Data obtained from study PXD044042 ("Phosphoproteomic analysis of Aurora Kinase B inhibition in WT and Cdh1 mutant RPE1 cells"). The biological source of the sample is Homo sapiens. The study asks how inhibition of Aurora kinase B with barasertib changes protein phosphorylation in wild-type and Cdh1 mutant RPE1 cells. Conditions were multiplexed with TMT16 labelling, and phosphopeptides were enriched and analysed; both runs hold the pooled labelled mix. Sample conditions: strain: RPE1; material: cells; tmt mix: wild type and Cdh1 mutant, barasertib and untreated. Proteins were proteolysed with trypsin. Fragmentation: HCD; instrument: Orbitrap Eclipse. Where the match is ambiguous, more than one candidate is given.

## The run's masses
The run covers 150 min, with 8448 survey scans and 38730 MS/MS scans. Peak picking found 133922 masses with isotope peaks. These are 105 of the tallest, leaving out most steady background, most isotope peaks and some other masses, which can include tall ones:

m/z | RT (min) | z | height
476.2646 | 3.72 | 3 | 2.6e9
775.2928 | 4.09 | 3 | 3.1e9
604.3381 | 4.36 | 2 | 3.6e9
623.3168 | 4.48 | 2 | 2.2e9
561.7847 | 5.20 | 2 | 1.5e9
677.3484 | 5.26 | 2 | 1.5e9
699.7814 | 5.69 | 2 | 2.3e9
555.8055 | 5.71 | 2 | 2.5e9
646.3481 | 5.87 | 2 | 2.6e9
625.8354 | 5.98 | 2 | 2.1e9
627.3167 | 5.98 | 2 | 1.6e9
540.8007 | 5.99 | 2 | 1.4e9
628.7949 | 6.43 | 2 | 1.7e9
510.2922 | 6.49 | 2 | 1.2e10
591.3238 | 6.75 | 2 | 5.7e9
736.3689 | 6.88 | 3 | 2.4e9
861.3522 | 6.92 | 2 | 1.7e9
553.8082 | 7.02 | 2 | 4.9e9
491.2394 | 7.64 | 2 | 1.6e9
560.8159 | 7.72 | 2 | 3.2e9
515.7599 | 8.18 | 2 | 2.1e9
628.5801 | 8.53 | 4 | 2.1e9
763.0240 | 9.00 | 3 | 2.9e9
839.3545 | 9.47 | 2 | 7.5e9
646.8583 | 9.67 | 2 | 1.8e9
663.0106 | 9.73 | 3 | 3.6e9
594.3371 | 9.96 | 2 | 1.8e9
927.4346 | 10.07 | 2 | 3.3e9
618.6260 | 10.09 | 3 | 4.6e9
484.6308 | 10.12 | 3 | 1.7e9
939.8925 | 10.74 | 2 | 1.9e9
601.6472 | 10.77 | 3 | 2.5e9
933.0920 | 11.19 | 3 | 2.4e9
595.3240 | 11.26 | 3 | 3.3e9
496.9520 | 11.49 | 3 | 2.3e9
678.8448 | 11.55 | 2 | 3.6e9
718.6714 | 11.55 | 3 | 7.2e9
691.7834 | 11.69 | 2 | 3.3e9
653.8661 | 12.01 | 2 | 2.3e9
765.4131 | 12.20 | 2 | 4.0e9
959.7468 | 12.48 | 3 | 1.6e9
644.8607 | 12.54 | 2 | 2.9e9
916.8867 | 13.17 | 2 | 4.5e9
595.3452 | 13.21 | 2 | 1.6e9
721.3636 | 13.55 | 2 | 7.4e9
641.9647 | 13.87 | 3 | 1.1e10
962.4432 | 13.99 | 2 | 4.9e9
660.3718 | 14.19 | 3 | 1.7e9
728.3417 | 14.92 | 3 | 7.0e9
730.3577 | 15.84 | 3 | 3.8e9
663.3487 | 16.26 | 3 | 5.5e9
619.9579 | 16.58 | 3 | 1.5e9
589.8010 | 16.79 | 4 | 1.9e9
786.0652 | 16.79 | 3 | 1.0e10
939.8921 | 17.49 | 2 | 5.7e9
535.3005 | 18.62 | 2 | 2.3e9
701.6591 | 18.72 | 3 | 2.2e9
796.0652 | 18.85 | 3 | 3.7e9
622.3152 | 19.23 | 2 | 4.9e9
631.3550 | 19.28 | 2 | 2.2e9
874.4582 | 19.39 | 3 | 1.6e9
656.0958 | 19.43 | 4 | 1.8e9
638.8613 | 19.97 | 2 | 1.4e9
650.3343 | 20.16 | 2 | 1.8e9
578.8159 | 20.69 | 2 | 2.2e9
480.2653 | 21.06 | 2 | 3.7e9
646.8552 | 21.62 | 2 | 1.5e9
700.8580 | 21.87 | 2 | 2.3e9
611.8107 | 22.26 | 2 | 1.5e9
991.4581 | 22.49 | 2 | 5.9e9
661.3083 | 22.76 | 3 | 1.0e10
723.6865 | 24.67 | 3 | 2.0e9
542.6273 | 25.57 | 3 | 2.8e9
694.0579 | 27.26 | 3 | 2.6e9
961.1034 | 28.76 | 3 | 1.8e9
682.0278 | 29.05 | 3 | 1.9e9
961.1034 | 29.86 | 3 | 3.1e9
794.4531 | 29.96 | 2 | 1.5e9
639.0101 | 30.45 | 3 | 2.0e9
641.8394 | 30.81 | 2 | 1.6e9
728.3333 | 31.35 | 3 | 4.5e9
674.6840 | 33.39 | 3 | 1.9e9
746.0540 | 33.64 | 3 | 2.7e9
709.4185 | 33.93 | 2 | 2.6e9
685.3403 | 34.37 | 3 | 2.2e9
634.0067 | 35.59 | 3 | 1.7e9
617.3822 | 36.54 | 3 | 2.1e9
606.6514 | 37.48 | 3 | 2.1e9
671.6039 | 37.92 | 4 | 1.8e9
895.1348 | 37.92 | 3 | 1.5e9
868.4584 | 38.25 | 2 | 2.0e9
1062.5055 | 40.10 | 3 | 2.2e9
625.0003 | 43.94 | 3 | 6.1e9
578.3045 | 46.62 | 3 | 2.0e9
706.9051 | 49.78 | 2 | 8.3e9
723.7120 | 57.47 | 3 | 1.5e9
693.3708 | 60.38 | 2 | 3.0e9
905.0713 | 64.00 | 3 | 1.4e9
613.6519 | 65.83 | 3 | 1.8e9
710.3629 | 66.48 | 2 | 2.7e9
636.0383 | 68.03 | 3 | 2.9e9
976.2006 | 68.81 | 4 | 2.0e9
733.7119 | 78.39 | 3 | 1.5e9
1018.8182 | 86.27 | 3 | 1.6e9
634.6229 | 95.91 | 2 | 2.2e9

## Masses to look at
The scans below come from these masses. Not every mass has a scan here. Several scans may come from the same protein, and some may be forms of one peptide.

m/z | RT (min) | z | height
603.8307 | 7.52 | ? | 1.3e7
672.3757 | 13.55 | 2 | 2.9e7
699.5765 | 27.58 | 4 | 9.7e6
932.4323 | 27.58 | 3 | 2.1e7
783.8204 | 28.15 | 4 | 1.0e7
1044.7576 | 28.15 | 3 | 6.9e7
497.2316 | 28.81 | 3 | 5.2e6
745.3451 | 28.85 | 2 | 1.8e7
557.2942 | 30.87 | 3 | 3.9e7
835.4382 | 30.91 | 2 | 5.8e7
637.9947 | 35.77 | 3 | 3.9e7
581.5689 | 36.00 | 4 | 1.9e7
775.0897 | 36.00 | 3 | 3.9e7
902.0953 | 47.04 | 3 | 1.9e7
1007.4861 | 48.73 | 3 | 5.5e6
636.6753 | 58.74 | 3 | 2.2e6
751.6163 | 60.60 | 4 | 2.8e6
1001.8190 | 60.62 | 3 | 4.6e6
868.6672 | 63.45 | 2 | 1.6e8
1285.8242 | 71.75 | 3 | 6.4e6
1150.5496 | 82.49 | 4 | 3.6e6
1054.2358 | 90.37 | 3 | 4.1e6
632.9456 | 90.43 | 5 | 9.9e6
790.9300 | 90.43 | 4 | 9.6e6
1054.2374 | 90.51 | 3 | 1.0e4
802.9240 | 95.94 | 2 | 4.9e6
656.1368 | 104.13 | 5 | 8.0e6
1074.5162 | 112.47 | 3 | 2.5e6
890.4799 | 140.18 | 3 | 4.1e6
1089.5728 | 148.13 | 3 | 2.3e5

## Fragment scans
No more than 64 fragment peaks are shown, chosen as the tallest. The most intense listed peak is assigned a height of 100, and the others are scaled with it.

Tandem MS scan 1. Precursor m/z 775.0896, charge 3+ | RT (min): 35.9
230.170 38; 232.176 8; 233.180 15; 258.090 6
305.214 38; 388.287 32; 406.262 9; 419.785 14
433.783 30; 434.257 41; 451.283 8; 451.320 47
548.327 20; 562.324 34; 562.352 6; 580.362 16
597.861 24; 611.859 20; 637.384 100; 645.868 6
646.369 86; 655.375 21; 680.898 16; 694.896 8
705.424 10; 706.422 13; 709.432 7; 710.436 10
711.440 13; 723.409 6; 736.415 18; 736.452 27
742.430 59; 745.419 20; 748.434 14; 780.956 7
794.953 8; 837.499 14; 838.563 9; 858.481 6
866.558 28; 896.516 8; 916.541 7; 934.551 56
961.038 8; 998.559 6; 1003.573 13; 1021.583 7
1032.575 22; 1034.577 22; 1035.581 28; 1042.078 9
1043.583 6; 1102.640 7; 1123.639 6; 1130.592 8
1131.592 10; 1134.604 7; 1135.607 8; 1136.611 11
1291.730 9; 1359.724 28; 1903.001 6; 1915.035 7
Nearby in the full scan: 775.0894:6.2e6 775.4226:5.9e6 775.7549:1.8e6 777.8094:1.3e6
Ranking:
#1 [TMTpro]-EK[TMTpro]PC[Carbamidomethyl]VS[Phospho]PTVGEK[TMTpro], high
Identified fragments: 451.320: y1 | 580.362: y2 | 637.384: y3 | 736.452: y4 | 837.499: y5 | 934.551: y6 | 434.257: b1 | 866.558: b2 | 433.783: b2²⁺ | 1123.639: b4 | 562.324: b4²⁺ | 611.859: b5²⁺ | 562.352: y2-H2O | 916.541: y6-H2O | 1003.573: y7-H3PO4 | 1102.640: y8-H3PO4 | 1359.724: y10-H3PO4 | 896.516: y11-H3PO4²⁺ | 1291.730: b6-H3PO4 | 646.369: b6-H3PO4²⁺ | 694.896: b7-H3PO4²⁺ | 745.419: b8-H3PO4²⁺ | 794.953: b9-H3PO4²⁺ | 406.262: a1 | 838.563: a2 | 742.430: precursor-H3PO4³⁺ | 258.090: internal PC[Carbamidomethyl] | 305.214: tag ion

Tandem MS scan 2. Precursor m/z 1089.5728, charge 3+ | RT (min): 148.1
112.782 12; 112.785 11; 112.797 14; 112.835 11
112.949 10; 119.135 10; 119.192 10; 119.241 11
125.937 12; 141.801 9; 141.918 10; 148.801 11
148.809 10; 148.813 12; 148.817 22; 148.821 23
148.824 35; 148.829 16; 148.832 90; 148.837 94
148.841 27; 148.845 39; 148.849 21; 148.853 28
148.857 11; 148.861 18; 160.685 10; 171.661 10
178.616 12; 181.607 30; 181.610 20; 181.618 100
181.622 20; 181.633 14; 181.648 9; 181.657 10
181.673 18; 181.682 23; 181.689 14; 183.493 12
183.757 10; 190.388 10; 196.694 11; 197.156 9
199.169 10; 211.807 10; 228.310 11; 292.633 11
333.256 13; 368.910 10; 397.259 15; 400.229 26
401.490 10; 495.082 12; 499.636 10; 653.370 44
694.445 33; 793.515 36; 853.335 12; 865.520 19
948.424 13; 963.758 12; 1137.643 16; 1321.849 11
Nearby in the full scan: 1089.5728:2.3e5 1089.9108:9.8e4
Ranking:
#1 [TMTpro]-IIYVGSAESEEYDQVLDSVLVGPVPAGR, low
Identified fragments: 400.229: y4 | 653.370: y7 | 865.520: y9 | 694.445: b3 | 793.515: b4 | 1137.643: b8

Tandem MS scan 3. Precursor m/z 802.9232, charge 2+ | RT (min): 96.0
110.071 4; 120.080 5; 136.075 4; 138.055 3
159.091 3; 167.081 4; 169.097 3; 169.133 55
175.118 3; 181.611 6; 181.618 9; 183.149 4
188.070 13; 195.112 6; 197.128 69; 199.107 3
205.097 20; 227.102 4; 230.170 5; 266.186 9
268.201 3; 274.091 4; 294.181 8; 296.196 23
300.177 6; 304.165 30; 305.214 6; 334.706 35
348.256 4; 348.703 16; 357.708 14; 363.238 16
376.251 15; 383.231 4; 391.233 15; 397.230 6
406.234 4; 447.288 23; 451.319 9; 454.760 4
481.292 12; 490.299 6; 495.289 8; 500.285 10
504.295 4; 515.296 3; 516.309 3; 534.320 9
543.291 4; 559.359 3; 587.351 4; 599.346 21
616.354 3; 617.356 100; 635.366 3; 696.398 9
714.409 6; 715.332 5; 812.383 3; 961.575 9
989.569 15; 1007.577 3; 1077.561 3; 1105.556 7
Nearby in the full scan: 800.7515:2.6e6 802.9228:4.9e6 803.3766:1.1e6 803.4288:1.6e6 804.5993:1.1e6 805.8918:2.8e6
Ranking:
#1 [TMTpro]-RSS[Phospho]PVPPVPER, very low
#2 [TMTpro]-RS[Phospho]SPVPPVPER, very low
The fragments leave the site open.
Identified fragments, taking the likeliest candidate: 175.118: y1 | 304.165: y2 | 500.285: y4 | 397.230: y7²⁺ | 715.332: b3 | 812.383: b4 | 1105.556: b7 | 617.356: b3-H3PO4 | 714.409: b4-H3PO4 | 1007.577: b7-H3PO4 | 504.295: b7-H3PO4²⁺ | 305.214: tag ion

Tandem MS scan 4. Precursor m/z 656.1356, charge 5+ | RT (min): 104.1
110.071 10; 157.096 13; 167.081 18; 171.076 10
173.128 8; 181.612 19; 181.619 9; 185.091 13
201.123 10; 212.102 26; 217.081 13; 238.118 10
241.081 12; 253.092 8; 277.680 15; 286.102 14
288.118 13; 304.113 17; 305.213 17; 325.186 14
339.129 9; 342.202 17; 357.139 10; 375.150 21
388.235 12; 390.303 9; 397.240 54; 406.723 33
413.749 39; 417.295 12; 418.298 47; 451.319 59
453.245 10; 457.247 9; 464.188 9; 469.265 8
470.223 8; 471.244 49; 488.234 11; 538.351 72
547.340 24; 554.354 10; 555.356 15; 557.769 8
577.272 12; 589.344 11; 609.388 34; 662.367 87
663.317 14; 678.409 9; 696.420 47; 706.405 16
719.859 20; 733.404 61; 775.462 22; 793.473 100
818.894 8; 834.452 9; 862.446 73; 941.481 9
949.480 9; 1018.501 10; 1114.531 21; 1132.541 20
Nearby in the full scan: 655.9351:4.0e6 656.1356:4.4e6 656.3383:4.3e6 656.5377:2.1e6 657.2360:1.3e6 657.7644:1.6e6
Ranking:
#1 [TMTpro]-LEDAESS[Phospho]NPNLQSLLSTDALPSASK[TMTpro] as its M+1 isotope, medium
#2 [TMTpro]-LEDAESSNPNLQS[Phospho]LLSTDALPSASK[TMTpro] as its M+1 isotope, very low
#3 [TMTpro]-LEDAESSNPNLQSLLS[Phospho]TDALPSASK[TMTpro] as its M+1 isotope, very low
The fragments leave the site open.
Identified fragments, taking the likeliest candidate: 451.319: y1 | 538.351: y2 | 609.388: y3 | 696.420: y4 | 793.473: y5 | 397.240: y5²⁺ | 418.298: b1 | 547.340: b2 | 662.367: b3 | 733.404: b4 | 862.446: b5 | 949.480: b6 | 678.409: y4-H2O | 775.462: y5-H2O | 388.235: y5-H2O²⁺ | 1018.501: b7-H3PO4 | 1132.541: b8-H3PO4 | 390.303: a1 | 834.452: a5 | 157.096: internal PS-CO | 167.081: internal PS-H2O | 173.128: internal SL-CO | 185.091: internal PS | 201.123: internal SL | 212.102: internal NP | 217.081: internal ES | 286.102: internal STD-H2O | 288.118: internal AES | 304.113: internal STD | 325.186: internal PNL | 375.150: internal STDA | 453.245: internal PNLQ | 305.213: tag ion

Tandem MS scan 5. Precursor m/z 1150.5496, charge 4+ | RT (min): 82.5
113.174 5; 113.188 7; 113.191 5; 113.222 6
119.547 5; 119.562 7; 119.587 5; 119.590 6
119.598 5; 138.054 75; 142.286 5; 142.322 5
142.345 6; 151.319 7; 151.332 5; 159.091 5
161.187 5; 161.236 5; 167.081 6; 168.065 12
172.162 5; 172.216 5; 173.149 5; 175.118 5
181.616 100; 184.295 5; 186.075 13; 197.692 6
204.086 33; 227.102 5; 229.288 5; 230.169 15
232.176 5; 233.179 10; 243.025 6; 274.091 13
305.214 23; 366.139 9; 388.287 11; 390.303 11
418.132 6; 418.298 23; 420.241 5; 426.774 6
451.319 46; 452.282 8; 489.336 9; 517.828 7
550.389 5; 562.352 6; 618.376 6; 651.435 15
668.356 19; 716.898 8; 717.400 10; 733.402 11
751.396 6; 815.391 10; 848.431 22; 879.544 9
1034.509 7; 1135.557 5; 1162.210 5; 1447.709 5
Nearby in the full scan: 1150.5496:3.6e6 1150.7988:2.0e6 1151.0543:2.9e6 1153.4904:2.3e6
Ranking:
#1 [TMTpro]-LAEDDWTGMES[Phospho]EEENK[TMTpro]K[TMTpro]DDEEMDIDTVK[TMTpro] as its M+1 isotope, medium
#2 [TMTpro]-LAEDDWT[Phospho]GMESEEENK[TMTpro]K[TMTpro]DDEEMDIDTVK[TMTpro] as its M+1 isotope, very low
#3 [TMTpro]-LAEDDWTGMES[Phospho]EEEN[Deamidated]K[TMTpro]K[TMTpro]DDEEMDIDTVK[TMTpro], very low
Identified fragments, taking the likeliest candidate: 451.319: y1 | 550.389: y2 | 651.435: y3 | 879.544: y5 | 418.298: b1 | 489.336: b2 | 618.376: b3 | 733.402: b4 | 848.431: b5 | 1034.509: b6 | 1135.557: b7 | 390.303: a1 | 159.091: imm. W | 305.214: tag ion

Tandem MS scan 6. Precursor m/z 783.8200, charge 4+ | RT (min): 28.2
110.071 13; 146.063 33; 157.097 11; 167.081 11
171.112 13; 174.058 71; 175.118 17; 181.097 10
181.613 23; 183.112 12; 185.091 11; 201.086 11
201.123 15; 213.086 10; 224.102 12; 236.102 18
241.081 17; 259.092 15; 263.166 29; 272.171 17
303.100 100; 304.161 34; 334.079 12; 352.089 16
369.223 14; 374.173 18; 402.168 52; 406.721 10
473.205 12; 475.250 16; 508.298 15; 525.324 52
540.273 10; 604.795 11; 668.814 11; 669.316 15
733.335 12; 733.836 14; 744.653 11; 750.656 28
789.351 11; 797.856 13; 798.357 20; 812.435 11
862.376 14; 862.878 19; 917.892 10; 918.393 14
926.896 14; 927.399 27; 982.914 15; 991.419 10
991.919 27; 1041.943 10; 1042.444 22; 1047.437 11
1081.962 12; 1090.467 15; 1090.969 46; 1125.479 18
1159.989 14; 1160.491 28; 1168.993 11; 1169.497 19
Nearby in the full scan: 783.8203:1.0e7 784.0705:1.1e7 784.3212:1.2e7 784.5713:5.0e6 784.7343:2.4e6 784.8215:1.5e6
Ranking:
#1 [Acetyl]-MEVAEPSS[Phospho]PTEEEEEEEEHSAEPRPR, medium
#2 [Acetyl]-MEVAEPS[Phospho]SPTEEEEEEEEHSAEPRPR, very low
The fragments leave the site open.
Identified fragments, taking the likeliest candidate: 175.118: y1 | 272.171: y2 | 525.324: y4 | 263.166: y4²⁺ | 812.435: y7 | 406.721: y7²⁺ | 475.250: y8²⁺ | 668.814: y11²⁺ | 733.335: y12²⁺ | 797.856: y13²⁺ | 862.376: y14²⁺ | 926.896: y15²⁺ | 991.419: y16²⁺ | 1041.943: y17²⁺ | 1090.467: y18²⁺ | 174.058: b1 | 303.100: b2 | 402.168: b3 | 473.205: b4 | 508.298: y4-NH3 | 917.892: y15-H2O²⁺ | 918.393: y15-NH3²⁺ | 982.914: y16-NH3²⁺ | 1081.962: y18-NH3²⁺ | 146.063: a1 | 374.173: a3 | 157.097: internal PS-CO | 167.081: internal PS-H2O | 171.112: internal VA | 185.091: internal PS | 201.086: internal AE | 241.081: internal EE-H2O | 259.092: internal EE | 334.079: internal PSS[Phospho]-H2O | 352.089: internal PSS[Phospho] | 110.071: imm. H | 669.316: y11²⁺ iso1 | 733.836: y12²⁺ iso1 | 798.357: y13²⁺ iso1 | 862.878: y14²⁺ iso1 | 927.399: y15²⁺ iso1 | 1042.444: y17²⁺ iso1

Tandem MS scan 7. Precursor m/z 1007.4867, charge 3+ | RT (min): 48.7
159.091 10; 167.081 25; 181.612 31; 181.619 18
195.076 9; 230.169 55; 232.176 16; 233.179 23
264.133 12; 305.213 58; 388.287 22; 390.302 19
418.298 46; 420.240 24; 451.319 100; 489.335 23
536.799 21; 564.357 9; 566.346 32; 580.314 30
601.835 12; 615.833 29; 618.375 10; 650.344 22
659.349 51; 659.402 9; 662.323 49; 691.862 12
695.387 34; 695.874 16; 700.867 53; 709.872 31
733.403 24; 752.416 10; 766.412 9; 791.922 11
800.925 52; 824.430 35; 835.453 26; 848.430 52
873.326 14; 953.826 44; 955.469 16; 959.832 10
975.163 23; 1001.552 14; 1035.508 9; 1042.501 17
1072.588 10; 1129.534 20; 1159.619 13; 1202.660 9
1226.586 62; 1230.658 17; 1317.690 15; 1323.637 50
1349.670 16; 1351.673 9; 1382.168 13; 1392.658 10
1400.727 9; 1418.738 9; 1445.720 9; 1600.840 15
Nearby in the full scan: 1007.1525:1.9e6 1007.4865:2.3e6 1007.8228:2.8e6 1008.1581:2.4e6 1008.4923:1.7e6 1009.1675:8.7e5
Ranking:
#1 [TMTpro]-LAEDDWT[Phospho]GM[Oxidation]ESEEENK[TMTpro]K[TMTpro] as its M+1 isotope, low
#2 [TMTpro]-LAEDDWTGM[Oxidation]ES[Phospho]EEENK[TMTpro]K[TMTpro] as its M+1 isotope, very low
The fragments leave the site open.
Identified fragments, taking the likeliest candidate: 451.319: y1 | 418.298: b1 | 489.335: b2 | 618.375: b3 | 733.403: b4 | 848.430: b5 | 791.922: y8-H2O²⁺ | 390.302: a1 | 159.091: imm. W | 305.213: tag ion

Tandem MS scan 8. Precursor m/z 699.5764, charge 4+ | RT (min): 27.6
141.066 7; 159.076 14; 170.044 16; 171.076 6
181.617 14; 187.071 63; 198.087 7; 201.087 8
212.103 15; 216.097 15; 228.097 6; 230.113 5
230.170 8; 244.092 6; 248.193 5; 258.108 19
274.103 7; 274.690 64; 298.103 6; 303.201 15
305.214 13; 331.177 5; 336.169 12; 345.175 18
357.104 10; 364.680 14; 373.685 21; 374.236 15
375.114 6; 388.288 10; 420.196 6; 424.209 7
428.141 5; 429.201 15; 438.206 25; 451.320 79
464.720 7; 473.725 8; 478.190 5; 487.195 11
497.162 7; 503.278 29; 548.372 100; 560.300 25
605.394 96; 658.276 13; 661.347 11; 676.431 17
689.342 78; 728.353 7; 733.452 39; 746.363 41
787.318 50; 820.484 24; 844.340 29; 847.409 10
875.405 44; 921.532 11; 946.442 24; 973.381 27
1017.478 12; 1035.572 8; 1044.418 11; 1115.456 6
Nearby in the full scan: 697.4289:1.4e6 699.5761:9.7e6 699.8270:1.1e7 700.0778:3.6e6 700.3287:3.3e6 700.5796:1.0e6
Ranking:
#1 [TMTpro]-S[Phospho]EGEGEAASADDGSLNTSGAGPK[TMTpro], high
Identified fragments: 451.320: y1 | 548.372: y2 | 274.690: y2²⁺ | 605.394: y3 | 303.201: y3²⁺ | 676.431: y4 | 733.452: y5 | 820.484: y6 | 921.532: y7 | 1035.572: y8 | 658.276: b3 | 787.318: b4 | 844.340: b5 | 973.381: b6 | 1044.418: b7 | 1115.456: b8 | 503.278: b2-H3PO4 | 560.300: b3-H3PO4 | 689.342: b4-H3PO4 | 746.363: b5-H3PO4 | 875.405: b6-H3PO4 | 946.442: b7-H3PO4 | 1017.478: b8-H3PO4 | 141.066: internal AS-H2O | 159.076: internal AS | 187.071: internal EG | 198.087: internal NT-H2O | 201.087: internal EA | 212.103: internal AAS-H2O | 216.097: internal NT | 230.113: internal AAS | 244.092: internal GEG | 258.108: internal GEA | 274.103: internal SAD | 375.114: internal DDGS | 305.214: tag ion

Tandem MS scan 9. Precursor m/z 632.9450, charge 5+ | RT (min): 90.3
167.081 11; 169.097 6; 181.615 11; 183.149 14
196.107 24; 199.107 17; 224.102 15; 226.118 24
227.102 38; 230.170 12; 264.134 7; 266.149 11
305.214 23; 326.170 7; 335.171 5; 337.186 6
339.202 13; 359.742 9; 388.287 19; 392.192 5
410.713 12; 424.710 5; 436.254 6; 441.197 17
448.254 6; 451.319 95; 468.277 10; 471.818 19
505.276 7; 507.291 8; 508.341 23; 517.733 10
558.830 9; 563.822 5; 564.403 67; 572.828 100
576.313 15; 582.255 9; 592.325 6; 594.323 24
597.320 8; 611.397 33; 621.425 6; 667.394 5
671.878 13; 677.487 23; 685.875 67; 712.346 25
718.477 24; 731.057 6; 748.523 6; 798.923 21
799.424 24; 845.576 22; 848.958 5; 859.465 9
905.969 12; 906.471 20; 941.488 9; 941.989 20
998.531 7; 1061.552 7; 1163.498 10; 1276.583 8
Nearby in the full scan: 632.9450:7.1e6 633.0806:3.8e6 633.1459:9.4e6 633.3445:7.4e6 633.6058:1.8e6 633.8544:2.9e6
Ranking:
#1 [TMTpro]-YEDK[TMTpro]PEPEVDALGS[Phospho]PPALLK[TMTpro], high
Identified fragments: 451.319: y1 | 564.403: y2 | 677.487: y3 | 748.523: y4 | 845.576: y5 | 471.818: y6²⁺ | 468.277: b1 | 597.320: b2 | 712.346: b3 | 572.828: b4²⁺ | 685.875: b6²⁺ | 798.923: b8²⁺ | 905.969: b10²⁺ | 941.488: b11²⁺ | 563.822: b4-H2O²⁺ | 169.097: internal PA | 199.107: internal PE-CO | 227.102: internal PE | 266.149: internal PPA | 326.170: internal PEV | 441.197: internal PEVD | 305.214: tag ion | 799.424: b8²⁺ iso1 | 906.471: b10²⁺ iso1

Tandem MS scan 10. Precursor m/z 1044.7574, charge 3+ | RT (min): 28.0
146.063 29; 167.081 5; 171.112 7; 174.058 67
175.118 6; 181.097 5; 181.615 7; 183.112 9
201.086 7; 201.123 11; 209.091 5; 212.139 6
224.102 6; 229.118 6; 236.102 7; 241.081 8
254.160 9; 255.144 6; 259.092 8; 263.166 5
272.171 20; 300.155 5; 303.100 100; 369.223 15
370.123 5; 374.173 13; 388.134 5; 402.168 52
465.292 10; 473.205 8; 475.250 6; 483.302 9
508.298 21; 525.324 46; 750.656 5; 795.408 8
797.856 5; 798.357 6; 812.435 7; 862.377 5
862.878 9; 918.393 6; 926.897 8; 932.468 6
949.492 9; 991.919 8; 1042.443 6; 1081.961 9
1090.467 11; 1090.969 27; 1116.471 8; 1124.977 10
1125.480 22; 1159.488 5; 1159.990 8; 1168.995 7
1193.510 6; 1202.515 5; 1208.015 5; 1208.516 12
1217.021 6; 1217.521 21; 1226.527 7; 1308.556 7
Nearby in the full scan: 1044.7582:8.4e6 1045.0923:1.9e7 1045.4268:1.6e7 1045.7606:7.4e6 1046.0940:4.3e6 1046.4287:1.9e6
Ranking:
#1 [Acetyl]-MEVAEPSS[Phospho]PTEEEEEEEEHSAEPRPR, fairly high
Identified fragments: 175.118: y1 | 272.171: y2 | 525.324: y4 | 263.166: y4²⁺ | 812.435: y7 | 949.492: y8 | 475.250: y8²⁺ | 797.856: y13²⁺ | 862.377: y14²⁺ | 926.897: y15²⁺ | 1090.467: y18²⁺ | 174.058: b1 | 303.100: b2 | 402.168: b3 | 473.205: b4 | 254.160: y2-H2O | 255.144: y2-NH3 | 508.298: y4-NH3 | 795.408: y7-NH3 | 932.468: y8-NH3 | 918.393: y15-NH3²⁺ | 1081.961: y18-NH3²⁺ | 1124.977: y19-H3PO4²⁺ | 1217.021: y21-H3PO4²⁺ | 146.063: a1 | 374.173: a3 | 171.112: internal VA | 201.086: internal AE | 201.123: internal EV-CO | 229.118: internal EV | 241.081: internal EE-H2O | 259.092: internal EE | 300.155: internal EVA | 370.123: internal EEE-H2O | 388.134: internal EEE | 798.357: y13²⁺ iso1 | 862.878: y14²⁺ iso1 | 1090.969: y18²⁺ iso1 | 1125.480: y19-H3PO4²⁺ iso1

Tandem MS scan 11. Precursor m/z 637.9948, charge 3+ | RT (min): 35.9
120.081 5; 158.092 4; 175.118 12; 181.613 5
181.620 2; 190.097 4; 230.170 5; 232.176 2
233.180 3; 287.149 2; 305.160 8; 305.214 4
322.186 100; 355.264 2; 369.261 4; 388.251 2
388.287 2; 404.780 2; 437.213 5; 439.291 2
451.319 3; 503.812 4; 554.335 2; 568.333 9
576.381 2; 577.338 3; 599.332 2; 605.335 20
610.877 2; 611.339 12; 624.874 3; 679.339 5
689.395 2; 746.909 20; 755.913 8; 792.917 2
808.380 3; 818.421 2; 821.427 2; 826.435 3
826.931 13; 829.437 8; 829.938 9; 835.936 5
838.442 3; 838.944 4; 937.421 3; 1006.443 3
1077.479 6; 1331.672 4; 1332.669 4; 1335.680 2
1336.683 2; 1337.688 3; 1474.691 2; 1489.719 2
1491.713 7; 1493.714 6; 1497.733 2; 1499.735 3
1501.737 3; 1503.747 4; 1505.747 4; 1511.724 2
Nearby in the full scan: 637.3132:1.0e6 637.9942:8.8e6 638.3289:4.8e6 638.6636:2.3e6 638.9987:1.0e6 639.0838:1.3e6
Ranking:
#1 [TMTpro]-K[TMTpro]AS[Phospho]EEIEDFR, high
Identified fragments: 175.118: y1 | 322.186: y2 | 437.213: y3 | 679.339: y5 | 808.380: y6 | 937.421: y7 | 369.261: b1²⁺ | 404.780: b2²⁺ | 158.092: y1-NH3 | 305.160: y2-NH3 | 1006.443: y8-H3PO4 | 1077.479: y9-H3PO4 | 439.291: b3-H3PO4²⁺ | 503.812: b4-H3PO4²⁺ | 568.333: b5-H3PO4²⁺ | 624.874: b6-H3PO4²⁺ | 689.395: b7-H3PO4²⁺ | 746.909: b8-H3PO4²⁺ | 605.335: precursor-H3PO4³⁺ | 120.081: imm. F | 305.214: tag ion

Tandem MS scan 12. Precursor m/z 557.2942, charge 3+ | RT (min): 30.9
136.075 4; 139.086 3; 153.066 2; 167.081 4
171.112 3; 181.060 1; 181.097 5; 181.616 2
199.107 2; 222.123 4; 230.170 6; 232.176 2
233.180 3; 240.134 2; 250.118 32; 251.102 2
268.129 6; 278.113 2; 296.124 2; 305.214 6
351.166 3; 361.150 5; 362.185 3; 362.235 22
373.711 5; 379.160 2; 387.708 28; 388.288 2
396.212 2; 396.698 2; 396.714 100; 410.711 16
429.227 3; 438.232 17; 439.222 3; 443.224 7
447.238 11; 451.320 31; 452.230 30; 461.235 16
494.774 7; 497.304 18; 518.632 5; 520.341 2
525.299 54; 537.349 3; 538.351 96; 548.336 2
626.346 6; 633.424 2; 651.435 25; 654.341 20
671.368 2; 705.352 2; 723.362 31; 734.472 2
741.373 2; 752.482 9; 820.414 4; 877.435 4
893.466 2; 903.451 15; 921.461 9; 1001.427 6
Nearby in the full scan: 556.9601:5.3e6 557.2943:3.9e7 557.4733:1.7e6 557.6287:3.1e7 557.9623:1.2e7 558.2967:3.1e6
Ranking:
#1 [TMTpro]-GYES[Phospho]PTLSK[TMTpro], high
Identified fragments: 451.320: y1 | 538.351: y2 | 651.435: y3 | 752.482: y4 | 362.235: b1 | 525.299: b2 | 654.341: b3 | 520.341: y2-H2O | 633.424: y3-H2O | 734.472: y4-H2O | 723.362: b4-H3PO4 | 820.414: b5-H3PO4 | 921.461: b6-H3PO4 | 1001.427: b6-H2O | 497.304: a2 | 626.346: a3 | 171.112: internal PT-CO | 181.097: internal PT-H2O | 199.107: internal PT | 136.075: imm. Y | 305.214: tag ion

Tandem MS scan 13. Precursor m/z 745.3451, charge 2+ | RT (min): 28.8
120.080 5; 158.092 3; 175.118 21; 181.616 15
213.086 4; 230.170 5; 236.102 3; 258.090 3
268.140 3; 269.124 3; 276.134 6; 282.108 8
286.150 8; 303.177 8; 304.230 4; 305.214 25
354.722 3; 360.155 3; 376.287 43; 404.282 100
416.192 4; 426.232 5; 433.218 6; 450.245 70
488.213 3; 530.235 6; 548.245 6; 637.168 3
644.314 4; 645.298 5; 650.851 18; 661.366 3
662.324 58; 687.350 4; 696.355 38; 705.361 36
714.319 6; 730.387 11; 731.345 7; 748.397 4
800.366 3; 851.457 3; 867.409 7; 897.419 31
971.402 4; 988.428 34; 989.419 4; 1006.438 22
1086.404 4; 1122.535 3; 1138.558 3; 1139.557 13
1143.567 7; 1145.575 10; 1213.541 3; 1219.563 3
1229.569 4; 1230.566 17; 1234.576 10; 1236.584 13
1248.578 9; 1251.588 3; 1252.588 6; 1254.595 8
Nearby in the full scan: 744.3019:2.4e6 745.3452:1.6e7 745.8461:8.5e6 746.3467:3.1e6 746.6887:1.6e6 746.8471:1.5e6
Ranking:
#1 [TMTpro]-VPC[Carbamidomethyl]S[Phospho]PDFQR, high
Identified fragments: 175.118: y1 | 303.177: y2 | 450.245: y3 | 662.324: y5 | 1086.404: y8 | 404.282: b1 | 661.366: b3 | 158.092: y1-NH3 | 286.150: y2-NH3 | 433.218: y3-NH3 | 548.245: y4-NH3 | 644.314: y5-H2O | 645.298: y5-NH3 | 731.345: y6-H3PO4 | 988.428: y8-H3PO4 | 730.387: b4-H3PO4 | 376.287: a1 | 696.355: precursor-H3PO4²⁺ | 213.086: internal PD | 258.090: internal PC[Carbamidomethyl] | 276.134: internal FQ | 360.155: internal PDF | 488.213: internal PDFQ | 637.168: internal PC[Carbamidomethyl]S[Phospho]PD | 120.080: imm. F | 305.214: tag ion

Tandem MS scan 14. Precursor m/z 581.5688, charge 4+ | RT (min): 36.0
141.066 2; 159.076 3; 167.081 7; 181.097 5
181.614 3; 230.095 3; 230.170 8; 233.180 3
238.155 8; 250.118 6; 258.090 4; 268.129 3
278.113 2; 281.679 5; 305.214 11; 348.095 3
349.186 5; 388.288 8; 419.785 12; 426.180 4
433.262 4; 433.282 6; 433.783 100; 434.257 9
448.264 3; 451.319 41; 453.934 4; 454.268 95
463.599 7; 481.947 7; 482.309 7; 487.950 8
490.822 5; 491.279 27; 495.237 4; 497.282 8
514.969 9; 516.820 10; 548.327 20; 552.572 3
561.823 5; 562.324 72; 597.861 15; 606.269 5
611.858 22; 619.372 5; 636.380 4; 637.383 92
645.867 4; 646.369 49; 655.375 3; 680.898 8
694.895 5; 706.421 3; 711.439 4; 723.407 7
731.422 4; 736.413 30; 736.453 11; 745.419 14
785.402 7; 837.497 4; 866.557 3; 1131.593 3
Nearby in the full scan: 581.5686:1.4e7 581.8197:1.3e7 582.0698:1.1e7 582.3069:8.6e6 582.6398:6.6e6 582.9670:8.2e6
Same neutral mass as scan 1, in a different charge state and at about the same time. The peaks in common include scan 1's b2, b2²⁺, b4²⁺, b5²⁺, y1, y3, y4 and y5.
Ranking:
#1 [TMTpro]-EK[TMTpro]PC[Carbamidomethyl]VS[Phospho]PTVGEK[TMTpro], high
Identified fragments: 451.319: y1 | 637.383: y3 | 736.453: y4 | 837.497: y5 | 434.257: b1 | 866.557: b2 | 433.783: b2²⁺ | 482.309: b3²⁺ | 562.324: b4²⁺ | 611.858: b5²⁺ | 281.679: y2-H2O²⁺ | 619.372: y3-H2O | 646.369: b6-H3PO4²⁺ | 694.895: b7-H3PO4²⁺ | 745.419: b8-H3PO4²⁺ | 785.402: b8-H2O²⁺ | 230.095: internal PC[Carbamidomethyl]-CO | 258.090: internal PC[Carbamidomethyl] | 305.214: tag ion

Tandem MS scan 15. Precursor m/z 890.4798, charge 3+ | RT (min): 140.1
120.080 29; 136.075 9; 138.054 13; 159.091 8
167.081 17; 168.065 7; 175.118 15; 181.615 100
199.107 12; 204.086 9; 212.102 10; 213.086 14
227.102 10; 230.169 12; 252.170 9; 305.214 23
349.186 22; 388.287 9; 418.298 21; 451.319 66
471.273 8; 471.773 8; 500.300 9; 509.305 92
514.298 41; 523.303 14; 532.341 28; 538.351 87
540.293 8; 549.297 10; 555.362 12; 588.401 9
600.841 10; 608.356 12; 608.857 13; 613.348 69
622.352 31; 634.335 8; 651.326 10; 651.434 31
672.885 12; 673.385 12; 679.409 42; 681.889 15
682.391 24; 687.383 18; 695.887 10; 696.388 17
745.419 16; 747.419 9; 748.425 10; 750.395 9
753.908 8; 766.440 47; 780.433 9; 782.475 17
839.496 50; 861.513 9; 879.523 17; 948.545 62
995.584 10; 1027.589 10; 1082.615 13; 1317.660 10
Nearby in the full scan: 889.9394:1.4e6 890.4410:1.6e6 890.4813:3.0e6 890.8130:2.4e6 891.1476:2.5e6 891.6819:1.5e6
Ranking:
#1 [TMTpro]-LNFSIS[Phospho]PPTFVSGVGMLSK[TMTpro], high
Identified fragments: 451.319: y1 | 538.351: y2 | 651.434: y3 | 782.475: y4 | 839.496: y5 | 995.584: y7 | 1082.615: y8 | 418.298: b1 | 532.341: b2 | 679.409: b3 | 766.440: b4 | 879.523: b5 | 748.425: b4-H2O | 861.513: b5-H2O | 948.545: b6-H3PO4 | 120.080: imm. F | 305.214: tag ion

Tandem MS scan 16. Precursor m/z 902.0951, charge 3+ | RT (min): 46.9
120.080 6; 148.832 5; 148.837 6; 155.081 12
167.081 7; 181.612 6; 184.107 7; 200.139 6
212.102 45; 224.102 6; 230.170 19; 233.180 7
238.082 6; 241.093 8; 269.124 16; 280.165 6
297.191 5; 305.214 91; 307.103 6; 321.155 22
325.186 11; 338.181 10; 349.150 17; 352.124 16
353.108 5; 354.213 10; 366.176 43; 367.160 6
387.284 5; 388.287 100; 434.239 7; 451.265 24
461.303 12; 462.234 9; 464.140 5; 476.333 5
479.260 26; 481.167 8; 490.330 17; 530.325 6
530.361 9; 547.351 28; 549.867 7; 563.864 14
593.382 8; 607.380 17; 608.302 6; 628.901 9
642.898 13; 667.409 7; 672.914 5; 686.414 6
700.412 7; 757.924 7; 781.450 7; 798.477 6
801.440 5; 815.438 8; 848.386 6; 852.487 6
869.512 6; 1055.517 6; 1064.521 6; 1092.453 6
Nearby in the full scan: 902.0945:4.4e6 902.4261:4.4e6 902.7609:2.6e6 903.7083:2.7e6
Ranking: no confident match

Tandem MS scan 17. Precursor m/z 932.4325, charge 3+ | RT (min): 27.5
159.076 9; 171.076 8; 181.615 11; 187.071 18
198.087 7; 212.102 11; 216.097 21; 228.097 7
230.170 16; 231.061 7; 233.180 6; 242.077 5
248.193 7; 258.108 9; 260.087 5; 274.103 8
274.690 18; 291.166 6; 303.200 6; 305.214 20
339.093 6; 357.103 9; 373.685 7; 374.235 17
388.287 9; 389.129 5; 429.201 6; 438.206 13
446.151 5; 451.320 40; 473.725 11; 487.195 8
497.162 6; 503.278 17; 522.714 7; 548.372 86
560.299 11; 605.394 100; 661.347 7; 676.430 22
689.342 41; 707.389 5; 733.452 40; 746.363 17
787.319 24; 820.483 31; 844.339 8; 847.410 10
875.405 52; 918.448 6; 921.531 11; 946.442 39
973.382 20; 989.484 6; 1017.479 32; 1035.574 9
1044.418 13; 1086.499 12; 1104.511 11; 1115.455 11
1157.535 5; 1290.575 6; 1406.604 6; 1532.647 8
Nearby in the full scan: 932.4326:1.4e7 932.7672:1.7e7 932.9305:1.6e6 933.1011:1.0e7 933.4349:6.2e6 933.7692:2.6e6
Same neutral mass as scan 8, in a different charge state and at about the same time. The peaks in common include that scan's y2²⁺, y3, y3²⁺, y4, y5, y6, y7 and y8.
Ranking:
#1 [TMTpro]-S[Phospho]EGEGEAASADDGSLNTSGAGPK[TMTpro], high
Identified fragments: 451.320: y1 | 548.372: y2 | 274.690: y2²⁺ | 605.394: y3 | 303.200: y3²⁺ | 676.430: y4 | 733.452: y5 | 820.483: y6 | 921.531: y7 | 1035.574: y8 | 787.319: b4 | 844.339: b5 | 973.382: b6 | 1044.418: b7 | 1115.455: b8 | 503.278: b2-H3PO4 | 560.299: b3-H3PO4 | 689.342: b4-H3PO4 | 746.363: b5-H3PO4 | 875.405: b6-H3PO4 | 946.442: b7-H3PO4 | 1017.479: b8-H3PO4 | 1104.511: b9-H3PO4 | 1290.575: b11-H3PO4 | 159.076: internal AS | 187.071: internal EG | 198.087: internal NT-H2O | 216.097: internal NT | 231.061: internal DD | 242.077: internal DGS-H2O | 258.108: internal GEA | 260.087: internal DGS | 274.103: internal SAD | 389.129: internal SADD | 305.214: tag ion

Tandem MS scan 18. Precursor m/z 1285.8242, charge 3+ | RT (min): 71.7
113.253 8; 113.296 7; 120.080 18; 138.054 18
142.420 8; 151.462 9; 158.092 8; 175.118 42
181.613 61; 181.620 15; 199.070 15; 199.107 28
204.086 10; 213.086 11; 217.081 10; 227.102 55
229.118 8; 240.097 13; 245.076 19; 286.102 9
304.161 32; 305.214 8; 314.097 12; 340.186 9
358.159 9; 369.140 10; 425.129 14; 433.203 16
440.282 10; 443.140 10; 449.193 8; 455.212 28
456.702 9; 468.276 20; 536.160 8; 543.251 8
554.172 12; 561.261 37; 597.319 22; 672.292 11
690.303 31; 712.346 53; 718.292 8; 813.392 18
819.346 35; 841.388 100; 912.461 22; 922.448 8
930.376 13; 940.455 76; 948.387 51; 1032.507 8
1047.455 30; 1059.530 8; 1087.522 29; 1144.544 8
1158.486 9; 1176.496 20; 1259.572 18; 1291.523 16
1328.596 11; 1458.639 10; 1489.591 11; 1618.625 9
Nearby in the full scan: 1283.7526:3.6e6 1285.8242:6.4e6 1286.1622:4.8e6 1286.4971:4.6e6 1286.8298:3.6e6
Ranking: unidentified

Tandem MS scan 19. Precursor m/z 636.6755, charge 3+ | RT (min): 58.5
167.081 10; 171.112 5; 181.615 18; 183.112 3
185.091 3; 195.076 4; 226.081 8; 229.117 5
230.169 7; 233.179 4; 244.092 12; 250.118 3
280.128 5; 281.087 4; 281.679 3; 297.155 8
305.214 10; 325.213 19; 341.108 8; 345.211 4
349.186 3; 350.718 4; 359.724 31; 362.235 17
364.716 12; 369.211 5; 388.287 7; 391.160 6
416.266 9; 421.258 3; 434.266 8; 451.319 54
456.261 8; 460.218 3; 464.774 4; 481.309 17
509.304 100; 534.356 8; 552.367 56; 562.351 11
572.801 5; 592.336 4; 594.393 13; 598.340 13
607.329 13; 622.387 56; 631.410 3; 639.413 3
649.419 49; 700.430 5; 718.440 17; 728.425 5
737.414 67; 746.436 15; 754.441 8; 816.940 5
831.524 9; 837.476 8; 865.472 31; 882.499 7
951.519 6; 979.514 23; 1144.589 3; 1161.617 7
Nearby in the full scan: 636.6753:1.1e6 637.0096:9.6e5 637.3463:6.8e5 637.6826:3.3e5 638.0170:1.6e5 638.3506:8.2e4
Ranking:
#1 [TMTpro]-GFIDQNLS[Phospho]PTK[TMTpro], high
Identified fragments: 451.319: y1 | 552.367: y2 | 649.419: y3 | 325.213: y3²⁺ | 362.235: b1 | 509.304: b2 | 622.387: b3 | 737.414: b4 | 865.472: b5 | 979.514: b6 | 534.356: y2-H2O | 631.410: y3-H2O | 718.440: y4-H3PO4 | 359.724: y4-H3PO4²⁺ | 831.524: y5-H3PO4 | 416.266: y5-H3PO4²⁺ | 1161.617: b8-H3PO4 | 481.309: a2 | 594.393: a3 | 837.476: a5 | 951.519: a6 | 229.117: internal ID | 244.092: internal DQ | 281.087: internal LS[Phospho] | 305.214: tag ion

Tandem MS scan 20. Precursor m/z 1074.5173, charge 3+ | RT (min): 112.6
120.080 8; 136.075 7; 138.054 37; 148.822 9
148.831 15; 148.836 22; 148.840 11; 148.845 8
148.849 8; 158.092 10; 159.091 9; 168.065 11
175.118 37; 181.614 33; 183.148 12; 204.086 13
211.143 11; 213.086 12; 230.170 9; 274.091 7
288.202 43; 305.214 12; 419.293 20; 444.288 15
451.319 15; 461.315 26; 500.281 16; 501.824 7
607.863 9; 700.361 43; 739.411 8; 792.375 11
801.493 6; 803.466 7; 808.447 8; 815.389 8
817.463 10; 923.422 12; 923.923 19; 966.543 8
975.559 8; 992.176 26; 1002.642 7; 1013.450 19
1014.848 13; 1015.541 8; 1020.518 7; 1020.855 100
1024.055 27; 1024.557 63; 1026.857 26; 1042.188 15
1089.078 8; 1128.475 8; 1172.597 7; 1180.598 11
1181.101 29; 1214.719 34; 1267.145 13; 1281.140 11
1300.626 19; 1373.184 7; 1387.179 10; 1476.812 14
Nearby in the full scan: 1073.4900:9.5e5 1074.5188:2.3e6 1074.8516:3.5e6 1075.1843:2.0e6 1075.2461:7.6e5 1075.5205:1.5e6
Ranking:
#1 [TMTpro]-RPLFLAPDFDRWLDES[Phospho]DAEM[Oxidation]ELR, fairly high
Identified fragments: 175.118: y1 | 288.202: y2 | 461.315: b1 | 1002.642: b6 | 501.824: b6²⁺ | 1214.719: b8 | 607.863: b8²⁺ | 1476.812: b10 | 966.543: b13²⁺ | 1024.055: b14²⁺ | 158.092: y1-NH3 | 500.281: y4-CH4SO | 700.361: y6-CH4SO | 815.389: y7-CH4SO | 801.493: b4-NH3 | 808.447: b11-NH3²⁺ | 1015.541: b14-NH3²⁺ | 1180.598: b17-H3PO4²⁺ | 120.080: imm. F | 159.091: imm. W | 305.214: tag ion | 1024.557: b14²⁺ iso1 | 1181.101: b17-H3PO4²⁺ iso1

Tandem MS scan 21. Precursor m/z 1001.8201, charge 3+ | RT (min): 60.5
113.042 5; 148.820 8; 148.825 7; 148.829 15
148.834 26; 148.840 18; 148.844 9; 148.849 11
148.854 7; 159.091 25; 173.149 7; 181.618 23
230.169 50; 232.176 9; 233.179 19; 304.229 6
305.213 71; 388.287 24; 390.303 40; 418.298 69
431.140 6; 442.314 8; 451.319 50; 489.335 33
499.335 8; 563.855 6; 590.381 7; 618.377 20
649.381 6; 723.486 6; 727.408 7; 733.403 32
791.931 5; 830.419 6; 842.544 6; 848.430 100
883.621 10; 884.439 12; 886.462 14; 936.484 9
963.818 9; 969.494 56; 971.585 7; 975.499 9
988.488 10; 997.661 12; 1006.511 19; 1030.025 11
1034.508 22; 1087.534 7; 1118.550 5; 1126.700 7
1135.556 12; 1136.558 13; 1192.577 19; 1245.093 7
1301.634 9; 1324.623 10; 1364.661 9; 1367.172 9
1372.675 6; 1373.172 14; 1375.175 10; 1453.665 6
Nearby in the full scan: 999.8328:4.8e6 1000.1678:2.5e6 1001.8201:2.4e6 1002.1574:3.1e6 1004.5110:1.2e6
Ranking:
#1 [TMTpro]-LAEDDWTGMES[Phospho]EEENK[TMTpro]K[TMTpro], high
Identified fragments: 451.319: y1 | 883.621: y2 | 442.314: y2²⁺ | 997.661: y3 | 499.335: y3²⁺ | 1126.700: y4 | 563.855: y4²⁺ | 418.298: b1 | 489.335: b2 | 618.377: b3 | 733.403: b4 | 848.430: b5 | 1034.508: b6 | 1135.556: b7 | 1192.577: b8 | 727.408: y7-H3PO4²⁺ | 791.931: y8-H3PO4²⁺ | 936.484: y11-H3PO4²⁺ | 830.419: b5-H2O | 390.303: a1 | 590.381: a3 | 1006.511: a6 | 431.140: internal AEDD | 159.091: imm. W | 305.213: tag ion | 1136.558: b7 iso1

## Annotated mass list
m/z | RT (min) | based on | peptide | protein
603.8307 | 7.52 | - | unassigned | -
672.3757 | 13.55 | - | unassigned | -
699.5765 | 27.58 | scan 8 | [TMTpro]-S[Phospho]EGEGEAASADDGSLNTSGAGPK[TMTpro] | BABAM1
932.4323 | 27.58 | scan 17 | [TMTpro]-S[Phospho]EGEGEAASADDGSLNTSGAGPK[TMTpro] | BABAM1
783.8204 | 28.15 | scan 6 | [Acetyl]-MEVAEPSS[Phospho]PTEEEEEEEEHSAEPRPR (site uncertain) | BABAM1
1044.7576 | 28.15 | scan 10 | [Acetyl]-MEVAEPSS[Phospho]PTEEEEEEEEHSAEPRPR | BABAM1
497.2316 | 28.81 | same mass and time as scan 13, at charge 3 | [TMTpro]-VPC[Carbamidomethyl]S[Phospho]PDFQR | CRYBG3
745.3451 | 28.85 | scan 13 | [TMTpro]-VPC[Carbamidomethyl]S[Phospho]PDFQR | CRYBG3
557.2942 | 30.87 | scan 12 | [TMTpro]-GYES[Phospho]PTLSK[TMTpro] | CRYBG3
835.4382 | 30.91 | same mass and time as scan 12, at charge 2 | [TMTpro]-GYES[Phospho]PTLSK[TMTpro] | CRYBG3
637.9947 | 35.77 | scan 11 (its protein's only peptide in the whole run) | [TMTpro]-K[TMTpro]AS[Phospho]EEIEDFR | IFT43 (rests on one peptide)
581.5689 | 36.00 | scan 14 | [TMTpro]-EK[TMTpro]PC[Carbamidomethyl]VS[Phospho]PTVGEK[TMTpro] | CRYBG3
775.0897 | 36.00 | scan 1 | [TMTpro]-EK[TMTpro]PC[Carbamidomethyl]VS[Phospho]PTVGEK[TMTpro] | CRYBG3
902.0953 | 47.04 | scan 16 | unassigned | -
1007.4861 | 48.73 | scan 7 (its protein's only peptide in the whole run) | [TMTpro]-LAEDDWT[Phospho]GM[Oxidation]ESEEENK[TMTpro]K[TMTpro] as its M+1 isotope (site uncertain) | SNUPN (rests on one peptide)
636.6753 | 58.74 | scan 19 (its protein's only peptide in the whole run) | [TMTpro]-GFIDQNLS[Phospho]PTK[TMTpro] | TFDP2 (rests on one peptide)
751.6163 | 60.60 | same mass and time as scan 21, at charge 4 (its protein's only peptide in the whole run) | [TMTpro]-LAEDDWTGMES[Phospho]EEENK[TMTpro]K[TMTpro] | SNUPN (rests on one peptide)
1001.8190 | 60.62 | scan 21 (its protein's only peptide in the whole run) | [TMTpro]-LAEDDWTGMES[Phospho]EEENK[TMTpro]K[TMTpro] | SNUPN (rests on one peptide)
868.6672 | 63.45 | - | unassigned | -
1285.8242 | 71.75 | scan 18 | unassigned | -
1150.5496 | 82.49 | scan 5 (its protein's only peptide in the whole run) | [TMTpro]-LAEDDWTGMES[Phospho]EEENK[TMTpro]K[TMTpro]DDEEMDIDTVK[TMTpro] as its M+1 isotope (modification uncertain) | SNUPN (rests on one peptide)
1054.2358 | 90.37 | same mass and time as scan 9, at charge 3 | [TMTpro]-YEDK[TMTpro]PEPEVDALGS[Phospho]PPALLK[TMTpro] | CRYBG3
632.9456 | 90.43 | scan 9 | [TMTpro]-YEDK[TMTpro]PEPEVDALGS[Phospho]PPALLK[TMTpro] | CRYBG3
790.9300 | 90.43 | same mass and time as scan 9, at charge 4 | [TMTpro]-YEDK[TMTpro]PEPEVDALGS[Phospho]PPALLK[TMTpro] | CRYBG3
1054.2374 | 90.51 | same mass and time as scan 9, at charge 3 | [TMTpro]-YEDK[TMTpro]PEPEVDALGS[Phospho]PPALLK[TMTpro] | CRYBG3
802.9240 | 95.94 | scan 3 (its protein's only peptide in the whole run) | [TMTpro]-RSS[Phospho]PVPPVPER (only a guess) | FAM83H, if the peptide is right (rests on one peptide)
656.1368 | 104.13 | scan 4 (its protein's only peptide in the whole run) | [TMTpro]-LEDAESS[Phospho]NPNLQSLLSTDALPSASK[TMTpro] as its M+1 isotope (site uncertain) | ASF1A (rests on one peptide)
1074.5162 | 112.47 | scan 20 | [TMTpro]-RPLFLAPDFDRWLDES[Phospho]DAEM[Oxidation]ELR | HACD3
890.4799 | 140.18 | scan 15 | [TMTpro]-LNFSIS[Phospho]PPTFVSGVGMLSK[TMTpro] | CRYBG3
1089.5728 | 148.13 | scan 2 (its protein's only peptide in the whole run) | [TMTpro]-IIYVGSAESEEYDQVLDSVLVGPVPAGR (uncertain) | ASF1A, if the peptide is right (rests on one peptide)

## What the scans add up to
- Scans 1, 9, 12, 13, 14 and 15: 5 peptides of Very large A-kinase anchor protein (CRYBG3, Q68DQ2). These scans cover residues 392-400, 650-668, 918-937, 1275-1286 and 1931-1939 of its 2970 residues.
- Scans 5, 7 and 21: 2 peptides of Snurportin-1 (SNUPN, O95149). These scans cover residues 65-92 of its 360 residues.
- Scans 6, 8, 10 and 17: 2 peptides of BRISC and BRCA1-A complex member 1 (BABAM1, Q9NWV8). These scans cover residues 1-26 and 49-71 of its 329 residues.